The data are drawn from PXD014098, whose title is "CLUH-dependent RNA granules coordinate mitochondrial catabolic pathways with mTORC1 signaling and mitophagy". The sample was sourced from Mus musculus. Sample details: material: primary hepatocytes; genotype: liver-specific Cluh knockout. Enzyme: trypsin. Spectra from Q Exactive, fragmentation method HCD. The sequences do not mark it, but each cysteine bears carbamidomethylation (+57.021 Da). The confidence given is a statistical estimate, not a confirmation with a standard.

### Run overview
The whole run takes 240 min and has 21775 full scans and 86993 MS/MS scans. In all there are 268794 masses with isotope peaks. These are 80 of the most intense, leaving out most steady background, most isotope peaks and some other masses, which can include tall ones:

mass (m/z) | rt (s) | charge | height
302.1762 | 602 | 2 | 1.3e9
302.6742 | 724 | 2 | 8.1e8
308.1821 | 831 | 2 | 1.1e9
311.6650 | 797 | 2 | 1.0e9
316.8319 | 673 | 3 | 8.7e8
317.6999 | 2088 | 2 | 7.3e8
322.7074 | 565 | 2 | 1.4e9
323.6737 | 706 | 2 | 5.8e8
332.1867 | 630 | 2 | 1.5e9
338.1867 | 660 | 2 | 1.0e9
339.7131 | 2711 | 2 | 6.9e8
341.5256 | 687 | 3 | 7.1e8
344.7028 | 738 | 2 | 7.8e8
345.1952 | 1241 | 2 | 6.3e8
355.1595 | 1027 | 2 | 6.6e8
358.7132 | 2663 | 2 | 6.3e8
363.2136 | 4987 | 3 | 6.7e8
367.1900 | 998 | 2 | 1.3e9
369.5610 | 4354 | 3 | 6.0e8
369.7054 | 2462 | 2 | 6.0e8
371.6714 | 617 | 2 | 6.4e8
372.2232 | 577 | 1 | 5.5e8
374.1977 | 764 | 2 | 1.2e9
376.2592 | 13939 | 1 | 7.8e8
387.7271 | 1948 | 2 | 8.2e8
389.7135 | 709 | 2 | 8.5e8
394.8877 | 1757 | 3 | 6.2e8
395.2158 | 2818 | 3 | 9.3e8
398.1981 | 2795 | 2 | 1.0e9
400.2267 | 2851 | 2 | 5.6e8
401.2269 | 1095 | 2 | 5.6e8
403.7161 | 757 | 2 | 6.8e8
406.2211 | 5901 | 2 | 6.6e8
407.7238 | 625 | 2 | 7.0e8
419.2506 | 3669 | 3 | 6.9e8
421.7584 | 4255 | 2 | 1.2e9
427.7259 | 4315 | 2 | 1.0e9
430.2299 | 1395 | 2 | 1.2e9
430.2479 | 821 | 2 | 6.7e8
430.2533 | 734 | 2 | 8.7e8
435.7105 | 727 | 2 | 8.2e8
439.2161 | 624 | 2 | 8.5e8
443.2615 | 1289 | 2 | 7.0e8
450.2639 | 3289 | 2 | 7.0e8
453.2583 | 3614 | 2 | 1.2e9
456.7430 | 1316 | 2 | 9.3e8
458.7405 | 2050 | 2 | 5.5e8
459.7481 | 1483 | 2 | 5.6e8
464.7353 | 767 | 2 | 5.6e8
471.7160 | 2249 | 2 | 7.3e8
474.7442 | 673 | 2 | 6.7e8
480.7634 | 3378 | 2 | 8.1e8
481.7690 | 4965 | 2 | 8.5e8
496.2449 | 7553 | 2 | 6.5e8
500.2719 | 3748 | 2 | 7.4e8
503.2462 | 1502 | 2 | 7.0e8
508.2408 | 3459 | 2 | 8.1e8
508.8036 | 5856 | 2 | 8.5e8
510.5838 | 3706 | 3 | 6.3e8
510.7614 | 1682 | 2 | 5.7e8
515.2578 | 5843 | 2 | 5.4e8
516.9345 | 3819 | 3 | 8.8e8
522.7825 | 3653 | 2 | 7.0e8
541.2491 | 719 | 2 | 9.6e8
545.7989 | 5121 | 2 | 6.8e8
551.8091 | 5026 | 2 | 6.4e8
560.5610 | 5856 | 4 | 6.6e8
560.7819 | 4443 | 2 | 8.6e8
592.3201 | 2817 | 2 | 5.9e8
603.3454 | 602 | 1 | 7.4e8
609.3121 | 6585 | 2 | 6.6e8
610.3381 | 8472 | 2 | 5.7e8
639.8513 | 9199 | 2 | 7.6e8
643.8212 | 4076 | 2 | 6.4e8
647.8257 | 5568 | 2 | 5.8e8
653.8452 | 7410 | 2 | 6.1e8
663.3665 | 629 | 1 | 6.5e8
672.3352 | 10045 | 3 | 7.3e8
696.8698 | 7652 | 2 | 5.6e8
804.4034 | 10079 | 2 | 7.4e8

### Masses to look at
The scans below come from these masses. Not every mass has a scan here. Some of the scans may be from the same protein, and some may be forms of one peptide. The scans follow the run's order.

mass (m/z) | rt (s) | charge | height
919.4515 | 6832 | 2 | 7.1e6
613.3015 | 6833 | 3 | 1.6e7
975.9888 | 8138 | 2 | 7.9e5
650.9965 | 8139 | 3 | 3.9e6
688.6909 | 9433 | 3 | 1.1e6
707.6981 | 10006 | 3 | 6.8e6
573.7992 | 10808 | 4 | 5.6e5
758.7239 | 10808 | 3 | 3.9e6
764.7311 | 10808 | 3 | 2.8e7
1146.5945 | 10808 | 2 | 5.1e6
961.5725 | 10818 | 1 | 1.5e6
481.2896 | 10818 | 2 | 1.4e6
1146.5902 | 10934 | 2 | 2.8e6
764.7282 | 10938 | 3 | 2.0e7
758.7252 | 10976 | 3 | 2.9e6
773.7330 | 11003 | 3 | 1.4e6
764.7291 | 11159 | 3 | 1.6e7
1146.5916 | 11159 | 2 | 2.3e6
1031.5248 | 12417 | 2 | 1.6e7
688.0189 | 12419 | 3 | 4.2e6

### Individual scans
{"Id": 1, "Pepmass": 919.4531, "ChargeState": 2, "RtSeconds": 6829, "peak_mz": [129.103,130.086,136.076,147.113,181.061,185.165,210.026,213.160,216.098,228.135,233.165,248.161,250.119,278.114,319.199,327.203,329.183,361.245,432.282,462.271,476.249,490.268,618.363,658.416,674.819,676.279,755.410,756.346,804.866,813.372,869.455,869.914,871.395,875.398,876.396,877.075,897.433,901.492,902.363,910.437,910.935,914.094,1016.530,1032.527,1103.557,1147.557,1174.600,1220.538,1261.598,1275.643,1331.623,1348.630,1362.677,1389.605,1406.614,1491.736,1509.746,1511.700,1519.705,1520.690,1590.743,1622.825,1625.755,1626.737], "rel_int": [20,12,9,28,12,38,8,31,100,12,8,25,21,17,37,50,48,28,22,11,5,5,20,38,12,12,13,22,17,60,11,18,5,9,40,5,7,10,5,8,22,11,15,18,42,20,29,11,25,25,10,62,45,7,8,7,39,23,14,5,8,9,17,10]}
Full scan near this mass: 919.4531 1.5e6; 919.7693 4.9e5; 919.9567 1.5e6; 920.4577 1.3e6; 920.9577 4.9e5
Potential peptides:
#1 VLNYSNDYNHWLATK [0.90]
From: Carbamoyl-phosphate synthase [ammonia], mitochondrial (Cps1, Q8C196)
Annotated peaks: 129.10 y1-H2O+, 130.09 y1-NH3+, 136.08 Imm-Y, 147.11 y1+, 185.17 a2+, 213.16 b2+, 228.14 internal LN, 248.16 y2+, 250.12 internal NY-CO, 278.11 internal NY, 319.20 y3+, 327.20 b3+, 432.28 y4+, 462.27 a4+, 490.27 b4+, 618.36 y5+, 674.82 y11++, 756.35 y12++, 804.87 y13-NH3++, 813.37 y13++, 869.91 y14++, 910.44 p-H2O++, 910.94 p-NH3++, 1032.53 y8+, 1147.56 y9+, 1220.54 b10+, 1261.60 y10+, 1348.63 y11+, 1406.61 b11+, 1511.70 y12+, 1519.71 b12+, 1590.74 b13+

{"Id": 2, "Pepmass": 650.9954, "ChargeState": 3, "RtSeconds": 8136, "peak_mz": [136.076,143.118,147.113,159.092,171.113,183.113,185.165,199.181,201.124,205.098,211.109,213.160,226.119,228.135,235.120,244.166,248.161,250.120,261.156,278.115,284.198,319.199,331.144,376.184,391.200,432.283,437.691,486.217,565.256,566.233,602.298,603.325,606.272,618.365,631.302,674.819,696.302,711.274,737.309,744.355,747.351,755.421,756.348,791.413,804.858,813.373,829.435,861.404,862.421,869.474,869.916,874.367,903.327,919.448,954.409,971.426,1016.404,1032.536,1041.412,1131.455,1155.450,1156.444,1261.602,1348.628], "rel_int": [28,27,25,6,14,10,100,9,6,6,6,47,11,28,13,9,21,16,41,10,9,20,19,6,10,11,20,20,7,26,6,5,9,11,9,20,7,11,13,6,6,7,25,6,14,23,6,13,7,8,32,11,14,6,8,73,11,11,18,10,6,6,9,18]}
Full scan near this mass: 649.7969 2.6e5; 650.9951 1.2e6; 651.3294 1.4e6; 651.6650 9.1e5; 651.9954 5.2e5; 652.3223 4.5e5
Relative to scan 1, the neutral mass is about 113.07 Da heavier. Recurring here: that scan's y5+, y8+, y10+, y11+, y11++, y12++, y13++ and y14++.
Potential peptides:
#1 LVLNYSNDYNHWLATK [0.99]
From: Carbamoyl-phosphate synthase [ammonia], mitochondrial (Cps1, Q8C196)
Annotated peaks: 136.08 Imm-Y, 147.11 y1+, 159.09 Imm-W, 185.17 a2+, 213.16 b2+, 228.14 internal LN, 248.16 y2+, 250.12 internal NY-CO, 278.12 internal NY, 319.20 y3+, 391.20 internal LNY, 432.28 y4+, 618.37 y5+, 631.30 y10++, 674.82 y11++, 747.35 y12-H2O++, 755.42 y6+, 756.35 y12++, 804.86 y13-NH3++, 813.37 y13++, 861.40 y14-NH3++, 869.92 y14++, 919.45 b8+, 1032.54 y8+, 1261.60 y10+, 1348.63 y11+

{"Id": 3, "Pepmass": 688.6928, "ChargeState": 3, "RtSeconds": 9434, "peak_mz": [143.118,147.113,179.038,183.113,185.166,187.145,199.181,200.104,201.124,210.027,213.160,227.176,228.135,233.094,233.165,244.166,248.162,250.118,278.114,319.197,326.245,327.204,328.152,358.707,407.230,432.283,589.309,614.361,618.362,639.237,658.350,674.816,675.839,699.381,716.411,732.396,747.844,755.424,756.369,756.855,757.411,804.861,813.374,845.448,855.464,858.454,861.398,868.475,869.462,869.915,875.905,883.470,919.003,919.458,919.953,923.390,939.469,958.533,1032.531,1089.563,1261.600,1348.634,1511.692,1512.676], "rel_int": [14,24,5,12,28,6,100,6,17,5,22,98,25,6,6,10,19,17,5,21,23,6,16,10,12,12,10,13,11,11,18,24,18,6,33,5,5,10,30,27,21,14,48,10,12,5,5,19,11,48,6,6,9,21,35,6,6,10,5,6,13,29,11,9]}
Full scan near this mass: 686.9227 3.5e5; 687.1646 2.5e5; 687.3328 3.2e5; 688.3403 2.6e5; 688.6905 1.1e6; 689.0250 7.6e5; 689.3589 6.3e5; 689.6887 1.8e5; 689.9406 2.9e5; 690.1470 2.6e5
Relative to scan 2, the neutral mass is about 113.09 Da heavier. Shared peaks include that scan's y4+, y5+, y6+, y10+, y11+, y11++, y13++ and y14++. Shifted by that mass: scan 2's b2+ to 326.25 (b3+ here), b8+ to 1032.53 (b9+ here).
Potential peptides:
#1 LLVLNYSNDYNHWLATK [0.99]
From: Carbamoyl-phosphate synthase [ammonia], mitochondrial (Cps1, Q8C196)
Annotated peaks: 147.11 y1+, 185.17 internal LV-CO, 199.18 a2+, 213.16 internal LV, 227.18 b2+, 228.14 internal LN, 248.16 y2+, 250.12 internal NY-CO, 278.11 internal NY, 319.20 y3+, 326.25 b3+, 327.20 internal VLN, 432.28 y4+, 618.36 y5+, 674.82 y11++, 747.84 y12-NH3++, 755.42 y6+, 804.86 y13-NH3++, 813.37 y13++, 861.40 y14-NH3++, 869.46 y7+, 869.92 y14++, 919.46 y15++, 919.95 y15++ isotope, 1032.53 b9+, 1261.60 y10+, 1348.63 y11+, 1511.69 y12+

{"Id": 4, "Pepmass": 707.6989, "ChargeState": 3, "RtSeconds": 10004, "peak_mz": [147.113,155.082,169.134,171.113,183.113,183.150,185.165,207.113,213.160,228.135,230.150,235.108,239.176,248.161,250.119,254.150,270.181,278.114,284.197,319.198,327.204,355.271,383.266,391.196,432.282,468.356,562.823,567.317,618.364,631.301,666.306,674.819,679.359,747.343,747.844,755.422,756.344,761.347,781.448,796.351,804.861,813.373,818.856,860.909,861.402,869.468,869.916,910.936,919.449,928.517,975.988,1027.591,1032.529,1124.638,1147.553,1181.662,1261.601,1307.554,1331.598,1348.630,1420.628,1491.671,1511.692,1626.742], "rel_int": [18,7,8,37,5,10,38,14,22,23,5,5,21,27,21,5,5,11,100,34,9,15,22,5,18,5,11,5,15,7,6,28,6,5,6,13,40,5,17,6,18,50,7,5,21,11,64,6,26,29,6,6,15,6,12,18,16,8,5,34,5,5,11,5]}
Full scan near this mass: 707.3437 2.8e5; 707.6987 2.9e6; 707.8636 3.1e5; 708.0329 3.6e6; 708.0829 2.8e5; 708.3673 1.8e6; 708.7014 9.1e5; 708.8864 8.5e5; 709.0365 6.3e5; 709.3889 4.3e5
Relative to scan 3, the neutral mass is about 57.02 Da heavier. Shared peaks include scan 3's y7+, y10+, y11+, y11++, y12+, y13++, y14++ and y15++. Moved by the same mass: scan 3's b2+ to 284.20 (b3+ here), b3+ to 383.27 (b4+ here).
Potential peptides:
#1 GLLVLNYSNDYNHWLATK [0.99]
From: Carbamoyl-phosphate synthase [ammonia], mitochondrial (Cps1, Q8C196)
Annotated peaks: 147.11 y1+, 171.11 b2+, 185.17 internal LV-CO, 213.16 internal LV, 228.14 internal LN, 230.15 y2-H2O+, 248.16 y2+, 250.12 internal NY-CO, 278.11 internal NY, 284.20 b3+, 319.20 y3+, 327.20 internal VLN, 355.27 a4+, 383.27 b4+, 391.20 internal LNY, 432.28 y4+, 618.36 y5+, 631.30 y10++, 666.31 y11-NH3++, 674.82 y11++, 747.34 y12-H2O++, 747.84 y12-NH3++, 755.42 y6+, 756.34 y12++, 804.86 y13-NH3++, 813.37 y13++, 860.91 y14-H2O++, 861.40 y14-NH3++, 869.47 y7+, 869.92 y14++, 910.94 y15-NH3++, 919.45 y15++, 975.99 y16++, 1032.53 y8+, 1147.55 y9+, 1261.60 y10+, 1331.60 y11-NH3+, 1348.63 y11+, 1511.69 y12+

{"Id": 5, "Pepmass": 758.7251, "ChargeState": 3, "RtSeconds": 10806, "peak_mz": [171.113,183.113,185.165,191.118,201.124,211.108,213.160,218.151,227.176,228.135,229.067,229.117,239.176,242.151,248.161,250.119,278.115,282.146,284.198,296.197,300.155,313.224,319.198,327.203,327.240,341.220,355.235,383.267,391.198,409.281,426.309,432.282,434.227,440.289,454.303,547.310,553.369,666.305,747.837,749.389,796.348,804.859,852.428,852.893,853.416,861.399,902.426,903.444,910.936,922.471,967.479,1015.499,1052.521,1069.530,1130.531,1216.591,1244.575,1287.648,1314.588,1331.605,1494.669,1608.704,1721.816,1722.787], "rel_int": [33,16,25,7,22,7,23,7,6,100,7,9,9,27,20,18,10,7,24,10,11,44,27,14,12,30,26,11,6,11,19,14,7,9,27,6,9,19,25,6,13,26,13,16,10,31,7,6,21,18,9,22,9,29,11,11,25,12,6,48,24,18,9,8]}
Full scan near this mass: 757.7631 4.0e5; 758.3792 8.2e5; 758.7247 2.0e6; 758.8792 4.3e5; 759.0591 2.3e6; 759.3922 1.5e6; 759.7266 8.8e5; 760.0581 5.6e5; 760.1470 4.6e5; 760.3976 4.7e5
Relative to scan 4, the neutral mass is about 153.08 Da heavier. Recurring here: that scan's y2+, y3+ and y4+. Moved by the same mass, divided by the ion's charge: that scan's y16++ to 1052.52 (y18++ here).
Potential peptides:
#1 VAGLLVLNYSNDYN[-17.0265]HWLATK [0.70]
From: Carbamoyl-phosphate synthase [ammonia], mitochondrial (Cps1, Q8C196), if the peptide is right
Annotated peaks: 171.11 b2+, 185.17 internal LV-CO, 213.16 internal LV, 227.18 internal LL, 228.14 b3+, 242.15 internal AGL, 248.16 y2+, 250.12 internal NY-CO, 278.12 internal NY, 284.20 internal GLL, 313.22 a4+, 319.20 y3+, 327.20 internal VLN, 341.22 b4+, 355.24 internal AGLL, 383.27 internal GLLV, 391.20 internal LNY, 426.31 a5+, 432.28 y4+, 440.29 internal LVLN, 454.30 b5+, 553.37 b6+, 666.31 y11++, 747.84 y12++, 796.35 y13-NH3++, 804.86 y13++, 852.89 y14-NH3++, 861.40 y14++, 902.43 y15-NH3++, 910.94 y15++, 967.48 y16++, 1015.50 y8+, 1052.52 y18++, 1130.53 y9+, 1244.58 y10+, 1314.59 y11-NH3+, 1331.61 y11+, 1494.67 y12+, 1608.70 y13+

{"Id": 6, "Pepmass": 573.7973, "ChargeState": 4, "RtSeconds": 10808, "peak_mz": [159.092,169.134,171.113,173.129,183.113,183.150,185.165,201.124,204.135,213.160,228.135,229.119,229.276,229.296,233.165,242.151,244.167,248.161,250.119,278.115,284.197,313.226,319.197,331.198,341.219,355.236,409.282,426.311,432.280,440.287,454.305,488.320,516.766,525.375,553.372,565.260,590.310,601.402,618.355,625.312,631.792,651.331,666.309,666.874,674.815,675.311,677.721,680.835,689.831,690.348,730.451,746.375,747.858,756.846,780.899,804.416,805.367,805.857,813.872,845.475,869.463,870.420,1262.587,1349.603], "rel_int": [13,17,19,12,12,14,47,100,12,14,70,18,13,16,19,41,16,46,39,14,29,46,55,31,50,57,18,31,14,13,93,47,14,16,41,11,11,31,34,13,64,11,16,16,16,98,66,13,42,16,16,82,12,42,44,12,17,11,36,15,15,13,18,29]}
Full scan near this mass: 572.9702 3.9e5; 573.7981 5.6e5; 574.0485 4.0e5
Against scan 4, this peptide measures about 171.09 Da heavier. Shared peaks include that scan's y2+, y3+, y4+, y5+ and y7+.
Potential peptides:
#1 VAGLLVLNYSN[+0.9840]DYNHWLATK [0.98]
From: Carbamoyl-phosphate synthase [ammonia], mitochondrial (Cps1, Q8C196)
Annotated peaks: 159.09 Imm-W, 171.11 b2+, 185.17 internal LV-CO, 213.16 internal LV, 228.14 b3+, 242.15 internal AGL, 248.16 y2+, 250.12 internal NY-CO, 278.12 internal NY, 284.20 internal GLL, 313.23 a4+, 319.20 y3+, 341.22 b4+, 355.24 internal AGLL, 426.31 a5+, 432.28 y4+, 440.29 internal LVLN, 454.31 b5+, 516.77 y8++, 525.38 a6+, 553.37 b6+, 618.36 y5+, 631.79 y10++, 651.33 y16+++, 666.31 y11-H2O++, 675.31 y11++, 756.85 y12++, 813.87 y13++, 869.46 y7+, 870.42 y14++, 1262.59 y10+, 1349.60 y11+

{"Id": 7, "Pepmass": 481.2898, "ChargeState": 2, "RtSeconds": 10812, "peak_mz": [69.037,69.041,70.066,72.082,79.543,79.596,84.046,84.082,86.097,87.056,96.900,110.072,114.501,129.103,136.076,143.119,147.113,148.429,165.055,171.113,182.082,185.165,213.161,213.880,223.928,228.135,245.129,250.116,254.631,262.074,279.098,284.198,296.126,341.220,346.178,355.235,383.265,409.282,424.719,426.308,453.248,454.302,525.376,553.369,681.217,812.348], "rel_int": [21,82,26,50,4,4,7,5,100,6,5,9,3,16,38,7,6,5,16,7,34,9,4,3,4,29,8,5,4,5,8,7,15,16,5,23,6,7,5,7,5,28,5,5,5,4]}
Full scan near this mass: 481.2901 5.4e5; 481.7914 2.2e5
Compared with scan 6, this peptide measures about 1330.60 Da lighter. The peaks in common include scan 6's b2+, b3+, b4+, b5+ and b6+.
Potential peptides:
#1 VAGLLVLNY [0.99]
From: Carbamoyl-phosphate synthase [ammonia], mitochondrial (Cps1, Q8C196)
Annotated peaks: 72.08 Imm-V, 86.10 Imm-L/I, 87.06 Imm-N, 136.08 Imm-Y, 143.12 a2+, 171.11 b2+, 182.08 y1+, 185.17 internal LV-CO, 213.16 internal LV, 228.14 b3+, 279.10 y2-NH3+, 284.20 internal GLL, 296.13 y2+, 341.22 b4+, 355.24 internal AGLL, 383.27 internal GLLV, 426.31 a5+, 454.30 b5+, 525.38 a6+, 553.37 b6+

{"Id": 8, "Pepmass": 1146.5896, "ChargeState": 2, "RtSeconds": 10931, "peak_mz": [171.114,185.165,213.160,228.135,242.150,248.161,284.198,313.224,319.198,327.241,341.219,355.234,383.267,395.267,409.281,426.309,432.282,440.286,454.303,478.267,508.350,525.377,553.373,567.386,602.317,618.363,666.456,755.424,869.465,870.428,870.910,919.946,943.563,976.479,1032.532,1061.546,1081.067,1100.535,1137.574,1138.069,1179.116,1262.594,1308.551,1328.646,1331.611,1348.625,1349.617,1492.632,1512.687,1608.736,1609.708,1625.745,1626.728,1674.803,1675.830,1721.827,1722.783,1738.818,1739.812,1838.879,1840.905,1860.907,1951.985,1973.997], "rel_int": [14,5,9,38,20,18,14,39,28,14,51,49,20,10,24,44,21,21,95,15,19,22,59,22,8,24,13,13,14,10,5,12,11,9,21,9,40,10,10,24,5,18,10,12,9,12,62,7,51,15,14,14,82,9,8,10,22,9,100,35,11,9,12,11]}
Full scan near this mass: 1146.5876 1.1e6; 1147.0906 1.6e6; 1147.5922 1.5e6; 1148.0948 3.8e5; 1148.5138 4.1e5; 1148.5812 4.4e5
Same neutral mass as scan 6, at another charge, but 2 min later. The peaks in common include scan 6's b6+, y2+, y3+, y4+, y5+, y7+, y10+ and y11+.
Potential peptides:
#1 VAGLLVLNYSN[+0.9840]DYNHWLATK [0.95]
From: Carbamoyl-phosphate synthase [ammonia], mitochondrial (Cps1, Q8C196)
Annotated peaks: 171.11 b2+, 185.17 internal LV-CO, 213.16 internal LV, 228.14 b3+, 242.15 internal AGL, 248.16 y2+, 284.20 internal GLL, 313.22 a4+, 319.20 y3+, 341.22 b4+, 355.23 internal AGLL, 383.27 internal GLLV, 426.31 a5+, 432.28 y4+, 440.29 internal LVLN, 454.30 b5+, 525.38 a6+, 553.37 b6+, 618.36 y5+, 666.46 b7+, 755.42 y6+, 869.47 y7+, 919.95 y15++, 943.56 b9+, 976.48 y16++, 1032.53 y8+, 1061.55 y18++, 1137.57 p-H2O++, 1138.07 p-NH3++, 1262.59 y10+, 1331.61 y11-H2O+, 1349.62 y11+, 1512.69 y12+, 1609.71 y13-NH3+, 1626.73 y13+, 1674.80 b15+, 1722.78 y14-NH3+, 1739.81 y14+, 1838.88 y15+, 1860.91 b16+, 1974.00 b17+

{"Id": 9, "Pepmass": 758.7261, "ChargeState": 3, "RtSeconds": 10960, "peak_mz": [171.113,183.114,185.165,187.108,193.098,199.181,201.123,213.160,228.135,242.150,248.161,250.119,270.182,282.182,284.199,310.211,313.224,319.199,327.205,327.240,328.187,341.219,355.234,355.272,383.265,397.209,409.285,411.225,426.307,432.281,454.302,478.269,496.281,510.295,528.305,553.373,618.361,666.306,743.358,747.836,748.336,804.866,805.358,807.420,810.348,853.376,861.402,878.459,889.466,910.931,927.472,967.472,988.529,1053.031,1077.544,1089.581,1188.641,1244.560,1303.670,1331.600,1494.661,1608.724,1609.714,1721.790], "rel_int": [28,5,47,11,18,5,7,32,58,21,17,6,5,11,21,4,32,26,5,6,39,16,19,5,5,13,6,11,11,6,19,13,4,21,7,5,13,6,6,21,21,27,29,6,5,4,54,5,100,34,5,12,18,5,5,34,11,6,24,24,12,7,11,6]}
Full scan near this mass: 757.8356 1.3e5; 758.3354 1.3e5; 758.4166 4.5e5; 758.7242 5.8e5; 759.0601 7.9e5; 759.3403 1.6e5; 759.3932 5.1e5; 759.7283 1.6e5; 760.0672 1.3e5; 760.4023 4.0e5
Potential peptides:
#1 VAGLLVLNYSN[-17.0265]DYNHWLATK [0.35]
#2 VAGLLVLNYSNDYN[-17.0265]HWLATK [0.35]
These differ only in where the modification sits.
From: Carbamoyl-phosphate synthase [ammonia], mitochondrial (Cps1, Q8C196), if the peptide is right
Annotated peaks for the leading candidate: 171.11 b2+, 228.14 b3+, 242.15 internal AGL, 248.16 y2+, 284.20 internal GLL, 313.22 a4+, 319.20 y3+, 327.21 internal VLN, 341.22 b4+, 355.23 internal AGLL, 383.27 internal GLLV, 426.31 a5+, 432.28 y4+, 454.30 b5+, 553.37 b6+, 618.36 y5+, 666.31 y11++, 747.84 y12++, 748.34 y12++ isotope, 804.87 y13++, 861.40 y14++, 910.93 y15++, 967.47 y16++, 1244.56 y10+, 1331.60 y11+, 1494.66 y12+, 1608.72 y13+, 1609.71 y13+ isotope, 1721.79 y14+

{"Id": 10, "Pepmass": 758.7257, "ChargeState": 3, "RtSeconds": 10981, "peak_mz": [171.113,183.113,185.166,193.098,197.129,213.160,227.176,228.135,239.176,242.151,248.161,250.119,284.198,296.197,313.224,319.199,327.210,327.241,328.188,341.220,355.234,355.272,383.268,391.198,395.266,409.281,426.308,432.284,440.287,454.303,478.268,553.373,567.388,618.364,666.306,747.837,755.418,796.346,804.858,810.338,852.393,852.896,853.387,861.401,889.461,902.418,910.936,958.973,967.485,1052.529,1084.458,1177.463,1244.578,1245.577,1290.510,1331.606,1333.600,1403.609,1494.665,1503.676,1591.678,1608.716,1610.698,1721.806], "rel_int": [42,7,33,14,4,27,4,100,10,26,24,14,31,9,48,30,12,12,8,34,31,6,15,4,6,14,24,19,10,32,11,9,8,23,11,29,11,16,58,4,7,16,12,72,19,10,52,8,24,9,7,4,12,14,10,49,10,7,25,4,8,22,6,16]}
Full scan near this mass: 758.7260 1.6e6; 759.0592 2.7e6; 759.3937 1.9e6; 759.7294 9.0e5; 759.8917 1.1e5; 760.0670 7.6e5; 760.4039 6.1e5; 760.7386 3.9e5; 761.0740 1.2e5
Potential peptides:
#1 VAGLLVLNYSN[-17.0265]DYNHWLATK [0.35]
#2 VAGLLVLNYSNDYN[-17.0265]HWLATK [0.35]
These differ only in where the modification sits.
From: Carbamoyl-phosphate synthase [ammonia], mitochondrial (Cps1, Q8C196), if the peptide is right
Annotated peaks for the leading candidate: 171.11 b2+, 185.17 internal LV-CO, 213.16 internal LV, 227.18 internal LL, 228.14 b3+, 242.15 internal AGL, 248.16 y2+, 284.20 internal GLL, 313.22 a4+, 319.20 y3+, 341.22 b4+, 355.23 internal AGLL, 383.27 internal GLLV, 391.20 internal LNY, 426.31 a5+, 432.28 y4+, 440.29 internal LVLN, 454.30 b5+, 553.37 b6+, 618.36 y5+, 666.31 y11++, 747.84 y12++, 755.42 y6+, 796.35 y13-NH3++, 804.86 y13++, 852.39 y14-H2O++, 852.90 y14-NH3++, 861.40 y14++, 902.42 y15-NH3++, 910.94 y15++, 958.97 y16-NH3++, 967.49 y16++, 1052.53 y18++, 1244.58 y10+, 1245.58 y10+ isotope, 1331.61 y11+, 1494.67 y12+, 1591.68 y13-NH3+, 1608.72 y13+, 1721.81 y14+

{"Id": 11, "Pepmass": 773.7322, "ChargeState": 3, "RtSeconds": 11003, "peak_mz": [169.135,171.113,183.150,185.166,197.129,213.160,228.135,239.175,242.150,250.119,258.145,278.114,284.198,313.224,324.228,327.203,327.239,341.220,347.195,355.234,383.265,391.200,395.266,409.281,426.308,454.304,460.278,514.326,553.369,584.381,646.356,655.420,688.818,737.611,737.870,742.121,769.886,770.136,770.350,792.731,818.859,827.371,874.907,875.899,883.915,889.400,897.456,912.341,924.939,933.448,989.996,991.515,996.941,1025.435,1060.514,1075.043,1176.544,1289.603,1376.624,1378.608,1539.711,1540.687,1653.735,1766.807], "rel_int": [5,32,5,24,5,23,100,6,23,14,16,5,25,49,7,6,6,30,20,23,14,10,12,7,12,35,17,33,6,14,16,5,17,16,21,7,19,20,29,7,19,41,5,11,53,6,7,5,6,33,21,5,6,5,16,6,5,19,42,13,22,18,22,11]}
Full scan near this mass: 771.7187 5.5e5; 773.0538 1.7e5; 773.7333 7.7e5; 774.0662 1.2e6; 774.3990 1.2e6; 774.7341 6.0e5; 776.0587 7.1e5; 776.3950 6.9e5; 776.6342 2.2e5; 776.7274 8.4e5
Against scan 8, the neutral mass is about 27.01 Da heavier. Recurring here: that scan's b2+, b3+, b4+, b5+ and b6+. Shifted by that mass: that scan's y10+ to 1289.60, y11+ to 1376.62, y12+ to 1539.71, y13+ to 1653.74, y14+ to 1766.81.
Potential peptides:
#1 VAGLLVLNYSNDYNHWLAT[+27.9949]K [0.90]
From: Carbamoyl-phosphate synthase [ammonia], mitochondrial (Cps1, Q8C196)
Annotated peaks: 171.11 b2+, 185.17 internal LV-CO, 213.16 internal LV, 228.14 b3+, 242.15 internal AGL, 250.12 internal NY-CO, 258.15 y2-H2O+, 278.11 internal NY, 284.20 internal GLL, 313.22 a4+, 327.20 internal VLN, 341.22 b4+, 347.20 y3+, 355.23 internal AGLL, 383.27 internal GLLV, 391.20 internal LNY, 426.31 a5+, 454.30 b5+, 460.28 y4+, 553.37 b6+, 646.36 y5+, 688.82 y11++, 770.35 y12++, 818.86 y13-NH3++, 827.37 y13++, 874.91 y14-H2O++, 883.92 y14++, 897.46 y7+, 924.94 y15-NH3++, 933.45 y15++, 990.00 y16++, 1060.51 y8+, 1075.04 y18++, 1289.60 y10+, 1376.62 y11+, 1539.71 y12+, 1653.74 y13+, 1766.81 y14+

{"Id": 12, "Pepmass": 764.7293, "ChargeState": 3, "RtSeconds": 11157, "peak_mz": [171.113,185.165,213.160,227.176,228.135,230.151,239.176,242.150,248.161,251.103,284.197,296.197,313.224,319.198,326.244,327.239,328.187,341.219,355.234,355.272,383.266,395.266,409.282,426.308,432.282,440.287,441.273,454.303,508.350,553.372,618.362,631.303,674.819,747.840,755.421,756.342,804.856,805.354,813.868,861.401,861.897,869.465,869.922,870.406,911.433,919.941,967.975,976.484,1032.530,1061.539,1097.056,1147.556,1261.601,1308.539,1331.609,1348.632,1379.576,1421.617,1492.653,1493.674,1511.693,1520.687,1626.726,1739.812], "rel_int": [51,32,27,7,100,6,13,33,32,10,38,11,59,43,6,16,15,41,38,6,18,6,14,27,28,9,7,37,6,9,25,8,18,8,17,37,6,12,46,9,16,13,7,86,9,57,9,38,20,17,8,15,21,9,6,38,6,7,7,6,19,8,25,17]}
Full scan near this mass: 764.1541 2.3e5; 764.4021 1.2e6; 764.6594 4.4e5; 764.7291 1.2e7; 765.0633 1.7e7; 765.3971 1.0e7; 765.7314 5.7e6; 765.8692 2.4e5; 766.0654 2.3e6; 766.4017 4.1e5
The same neutral mass as scan 8, in a different charge state, but 4 min later. A modification may sit on another residue here, which would move the fragments between the two sites. Shared peaks include scan 8's y6+, y7+, y8+, y13+, y14+, y15++, y16++ and y18++.
Potential peptides:
#1 VAGLLVLN[+0.9840]YSNDYNHWLATK [0.99]
From: Carbamoyl-phosphate synthase [ammonia], mitochondrial (Cps1, Q8C196)
Annotated peaks: 171.11 b2+, 185.17 internal LV-CO, 213.16 internal LV, 227.18 internal LL, 228.14 b3+, 230.15 y2-H2O+, 242.15 internal AGL, 248.16 y2+, 251.10 internal YS, 284.20 internal GLL, 313.22 a4+, 319.20 y3+, 326.24 internal LLV, 328.19 internal VLN[+0.9840], 341.22 b4+, 355.23 internal AGLL, 383.27 internal GLLV, 426.31 a5+, 432.28 y4+, 441.27 internal LVLN[+0.9840], 454.30 b5+, 553.37 b6+, 618.36 y5+, 631.30 y10++, 674.82 y11++, 747.84 y12-NH3++, 755.42 y6+, 804.86 y13-H2O++, 805.35 y13-NH3++, 813.87 y13++, 861.40 y14-H2O++, 861.90 y14-NH3++, 869.47 y7+, 870.41 y14++, 911.43 y15-NH3++, 919.94 y15++, 967.98 y16-NH3++, 976.48 y16++, 1032.53 y8+, 1061.54 y18++, 1097.06 y19++, 1147.56 y9+, 1261.60 y10+, 1331.61 y11-NH3+, 1348.63 y11+, 1493.67 y12-H2O+, 1511.69 y12+, 1626.73 y13+, 1739.81 y14+

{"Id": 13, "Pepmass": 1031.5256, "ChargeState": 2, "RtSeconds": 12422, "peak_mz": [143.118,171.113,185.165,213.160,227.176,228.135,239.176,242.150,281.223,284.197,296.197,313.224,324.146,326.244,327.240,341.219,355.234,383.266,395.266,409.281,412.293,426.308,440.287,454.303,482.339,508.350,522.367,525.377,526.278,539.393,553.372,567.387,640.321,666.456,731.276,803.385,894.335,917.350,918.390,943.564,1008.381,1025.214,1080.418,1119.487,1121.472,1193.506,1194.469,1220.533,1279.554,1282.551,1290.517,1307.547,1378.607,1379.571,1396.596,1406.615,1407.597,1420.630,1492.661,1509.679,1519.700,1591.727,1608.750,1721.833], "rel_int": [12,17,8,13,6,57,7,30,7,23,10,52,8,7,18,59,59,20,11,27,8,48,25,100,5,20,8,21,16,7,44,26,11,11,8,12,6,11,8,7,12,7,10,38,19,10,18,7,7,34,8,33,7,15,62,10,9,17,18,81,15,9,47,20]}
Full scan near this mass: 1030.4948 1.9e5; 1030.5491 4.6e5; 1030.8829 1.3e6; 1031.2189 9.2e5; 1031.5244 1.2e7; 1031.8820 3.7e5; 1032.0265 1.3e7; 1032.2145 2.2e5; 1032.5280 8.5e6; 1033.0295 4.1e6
Compared with scan 7, the neutral mass is about 1100.47 Da heavier. Recurring here: scan 7's b2+, b3+, b4+, b5+ and b6+. Shifted by that mass: that scan's y1+ to 1282.55 (y10+ here), y2+ to 1396.60 (y11+ here).
Potential peptides:
#1 VAGLLVLNYSNDYNHWLA [0.99]
From: Carbamoyl-phosphate synthase [ammonia], mitochondrial (Cps1, Q8C196)
Annotated peaks: 143.12 a2+, 171.11 b2+, 185.17 internal LV-CO, 213.16 internal LV, 227.18 internal LL, 228.14 b3+, 242.15 internal AGL, 284.20 internal GLL, 313.22 a4+, 324.15 internal HW, 326.24 internal LLV, 341.22 b4+, 355.23 internal AGLL, 383.27 internal GLLV, 426.31 a5+, 440.29 internal LVLN, 454.30 b5+, 525.38 a6+, 526.28 y4+, 553.37 b6+, 640.32 y5+, 666.46 b7+, 803.39 y6+, 943.56 b9+, 1119.49 y9+, 1282.55 y10+, 1379.57 y11-NH3+, 1396.60 y11+, 1492.66 y12-NH3+, 1509.68 y12+, 1591.73 y13-NH3+, 1608.75 y13+, 1721.83 y14+

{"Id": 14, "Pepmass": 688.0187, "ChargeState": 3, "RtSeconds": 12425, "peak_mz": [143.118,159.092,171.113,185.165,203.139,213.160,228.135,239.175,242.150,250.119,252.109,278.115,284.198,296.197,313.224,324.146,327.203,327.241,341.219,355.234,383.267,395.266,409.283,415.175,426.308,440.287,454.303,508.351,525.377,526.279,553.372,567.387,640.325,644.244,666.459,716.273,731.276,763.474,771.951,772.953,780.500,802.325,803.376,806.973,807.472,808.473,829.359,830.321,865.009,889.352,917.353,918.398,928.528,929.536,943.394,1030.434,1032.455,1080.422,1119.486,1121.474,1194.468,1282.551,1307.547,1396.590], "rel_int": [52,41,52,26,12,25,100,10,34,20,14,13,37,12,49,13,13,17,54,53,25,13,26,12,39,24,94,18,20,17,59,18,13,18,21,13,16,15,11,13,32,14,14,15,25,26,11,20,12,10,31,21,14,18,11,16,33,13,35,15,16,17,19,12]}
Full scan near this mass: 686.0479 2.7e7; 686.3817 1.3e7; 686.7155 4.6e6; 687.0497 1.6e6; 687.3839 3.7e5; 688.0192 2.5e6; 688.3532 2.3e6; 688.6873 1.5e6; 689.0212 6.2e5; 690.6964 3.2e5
The same neutral mass as scan 13, at another charge and at about the same time. Shared peaks include that scan's b5+, b6+, b7+, y4+, y5+, y9+, y10+ and y11+.
Potential peptides:
#1 VAGLLVLNYSNDYNHWLA [0.99]
From: Carbamoyl-phosphate synthase [ammonia], mitochondrial (Cps1, Q8C196)
Annotated peaks: 143.12 a2+, 159.09 Imm-W, 171.11 b2+, 185.17 internal LV-CO, 203.14 y2+, 213.16 internal LV, 228.14 b3+, 242.15 internal AGL, 250.12 internal NY-CO, 252.11 internal NH, 278.12 internal NY, 284.20 internal GLL, 313.22 a4+, 324.15 internal HW, 327.20 internal VLN, 341.22 b4+, 355.23 internal AGLL, 383.27 internal GLLV, 415.18 internal YNH, 426.31 a5+, 440.29 internal LVLN, 454.30 b5+, 525.38 a6+, 526.28 y4+, 553.37 b6+, 640.33 y5+, 666.46 b7+, 763.47 b8-NH3+, 780.50 b8+, 1032.46 y8+, 1119.49 y9+, 1282.55 y10+, 1396.59 y11+

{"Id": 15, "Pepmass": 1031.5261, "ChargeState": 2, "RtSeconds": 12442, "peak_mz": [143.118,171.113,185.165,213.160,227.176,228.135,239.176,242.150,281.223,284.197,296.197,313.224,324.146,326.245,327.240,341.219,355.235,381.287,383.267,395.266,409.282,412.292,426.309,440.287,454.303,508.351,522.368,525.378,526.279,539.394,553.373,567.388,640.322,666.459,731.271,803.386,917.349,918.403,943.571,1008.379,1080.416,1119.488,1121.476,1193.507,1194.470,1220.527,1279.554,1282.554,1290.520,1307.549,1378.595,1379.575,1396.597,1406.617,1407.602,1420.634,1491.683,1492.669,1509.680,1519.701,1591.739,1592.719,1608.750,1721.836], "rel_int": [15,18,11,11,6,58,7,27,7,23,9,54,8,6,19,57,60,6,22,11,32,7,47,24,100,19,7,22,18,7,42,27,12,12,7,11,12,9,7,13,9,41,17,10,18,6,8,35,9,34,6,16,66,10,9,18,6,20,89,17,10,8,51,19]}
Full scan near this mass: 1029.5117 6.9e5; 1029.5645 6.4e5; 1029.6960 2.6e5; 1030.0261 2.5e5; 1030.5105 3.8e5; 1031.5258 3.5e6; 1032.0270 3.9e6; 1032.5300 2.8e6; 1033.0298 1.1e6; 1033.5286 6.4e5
Same precursor as scan 13 and at about the same time. The peaks in common include that scan's y5+, y6+, y9+, y10+, y11+, y12+, y13+ and y14+.
Potential peptides:
#1 VAGLLVLNYSNDYNHWLA [0.99]
From: Carbamoyl-phosphate synthase [ammonia], mitochondrial (Cps1, Q8C196)
Annotated peaks: 143.12 a2+, 171.11 b2+, 185.17 internal LV-CO, 213.16 internal LV, 227.18 internal LL, 228.14 b3+, 242.15 internal AGL, 284.20 internal GLL, 313.22 a4+, 324.15 internal HW, 326.25 internal LLV, 341.22 b4+, 355.24 internal AGLL, 383.27 internal GLLV, 426.31 a5+, 440.29 internal LVLN, 454.30 b5+, 525.38 a6+, 526.28 y4+, 553.37 b6+, 640.32 y5+, 666.46 b7+, 803.39 y6+, 943.57 b9+, 1119.49 y9+, 1282.55 y10+, 1378.60 y11-H2O+, 1379.58 y11-NH3+, 1396.60 y11+, 1491.68 y12-H2O+, 1509.68 y12+, 1608.75 y13+, 1721.84 y14+

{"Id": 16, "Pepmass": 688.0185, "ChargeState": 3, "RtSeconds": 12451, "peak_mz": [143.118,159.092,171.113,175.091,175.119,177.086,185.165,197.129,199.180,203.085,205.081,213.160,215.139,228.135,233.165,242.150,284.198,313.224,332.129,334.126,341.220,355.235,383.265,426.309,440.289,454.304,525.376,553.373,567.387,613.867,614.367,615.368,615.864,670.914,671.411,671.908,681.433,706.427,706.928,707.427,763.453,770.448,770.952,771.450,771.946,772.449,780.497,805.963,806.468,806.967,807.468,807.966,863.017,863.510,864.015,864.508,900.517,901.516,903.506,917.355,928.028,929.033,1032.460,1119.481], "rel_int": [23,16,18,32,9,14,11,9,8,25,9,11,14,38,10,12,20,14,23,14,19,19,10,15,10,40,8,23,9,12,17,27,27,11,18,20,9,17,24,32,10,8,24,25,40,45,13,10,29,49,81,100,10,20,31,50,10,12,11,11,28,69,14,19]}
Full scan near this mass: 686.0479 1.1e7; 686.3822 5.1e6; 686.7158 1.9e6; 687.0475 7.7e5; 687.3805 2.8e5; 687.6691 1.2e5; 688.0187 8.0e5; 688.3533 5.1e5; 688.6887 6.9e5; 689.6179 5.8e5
The same precursor as scan 14 and at about the same time. The peaks in common include that scan's b2+, b3+, b4+, b5+, b6+, b8+, y8+ and y9+.
Potential peptides:
#1 VAGLLVLNYSNDYNHWLA [0.90]
From: Carbamoyl-phosphate synthase [ammonia], mitochondrial (Cps1, Q8C196)
Annotated peaks: 143.12 a2+, 159.09 Imm-W, 171.11 b2+, 228.14 b3+, 313.22 a4+, 341.22 b4+, 426.31 a5+, 454.30 b5+, 525.38 a6+, 553.37 b6+, 780.50 b8+, 1032.46 y8+, 1119.48 y9+

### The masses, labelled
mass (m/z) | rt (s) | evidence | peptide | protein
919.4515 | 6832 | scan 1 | VLNYSNDYNHWLATK | Cps1
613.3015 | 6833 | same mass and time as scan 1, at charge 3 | VLNYSNDYNHWLATK | Cps1
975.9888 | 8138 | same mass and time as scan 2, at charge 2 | LVLNYSNDYNHWLATK | Cps1
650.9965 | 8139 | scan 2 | LVLNYSNDYNHWLATK | Cps1
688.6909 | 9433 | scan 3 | LLVLNYSNDYNHWLATK | Cps1
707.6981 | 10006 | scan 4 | GLLVLNYSNDYNHWLATK | Cps1
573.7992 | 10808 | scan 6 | VAGLLVLNYSN[+0.9840]DYNHWLATK | Cps1
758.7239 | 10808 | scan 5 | VAGLLVLNYSNDYN[-17.0265]HWLATK (uncertain) | Cps1, if the peptide is right
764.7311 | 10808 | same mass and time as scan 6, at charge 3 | VAGLLVLNYSN[+0.9840]DYNHWLATK | Cps1
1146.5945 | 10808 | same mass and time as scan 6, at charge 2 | VAGLLVLNYSN[+0.9840]DYNHWLATK | Cps1
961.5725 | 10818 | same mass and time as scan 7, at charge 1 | VAGLLVLNY | Cps1
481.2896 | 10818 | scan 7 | VAGLLVLNY | Cps1
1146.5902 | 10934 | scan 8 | VAGLLVLNYSN[+0.9840]DYNHWLATK | Cps1
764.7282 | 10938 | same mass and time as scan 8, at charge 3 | VAGLLVLNYSN[+0.9840]DYNHWLATK | Cps1
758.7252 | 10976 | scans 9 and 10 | VAGLLVLNYSN[-17.0265]DYNHWLATK (only a guess) | Cps1, if the peptide is right
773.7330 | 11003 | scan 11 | VAGLLVLNYSNDYNHWLAT[+27.9949]K | Cps1
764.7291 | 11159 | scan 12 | VAGLLVLN[+0.9840]YSNDYNHWLATK | Cps1
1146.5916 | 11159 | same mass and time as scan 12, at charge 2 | VAGLLVLN[+0.9840]YSNDYNHWLATK | Cps1
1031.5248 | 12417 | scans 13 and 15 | VAGLLVLNYSNDYNHWLA | Cps1
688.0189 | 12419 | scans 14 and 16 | VAGLLVLNYSNDYNHWLA | Cps1

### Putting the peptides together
- Scans 1, 2, 3, 4, 6, 7, 8, 11, 12, 13, 14, 15 and 16: 7 peptides of Carbamoyl-phosphate synthase [ammonia], mitochondrial (Cps1, Q8C196). These scans cover residues 128-147 of its 1500 residues. Scans 5, 9 and 10 may belong here too.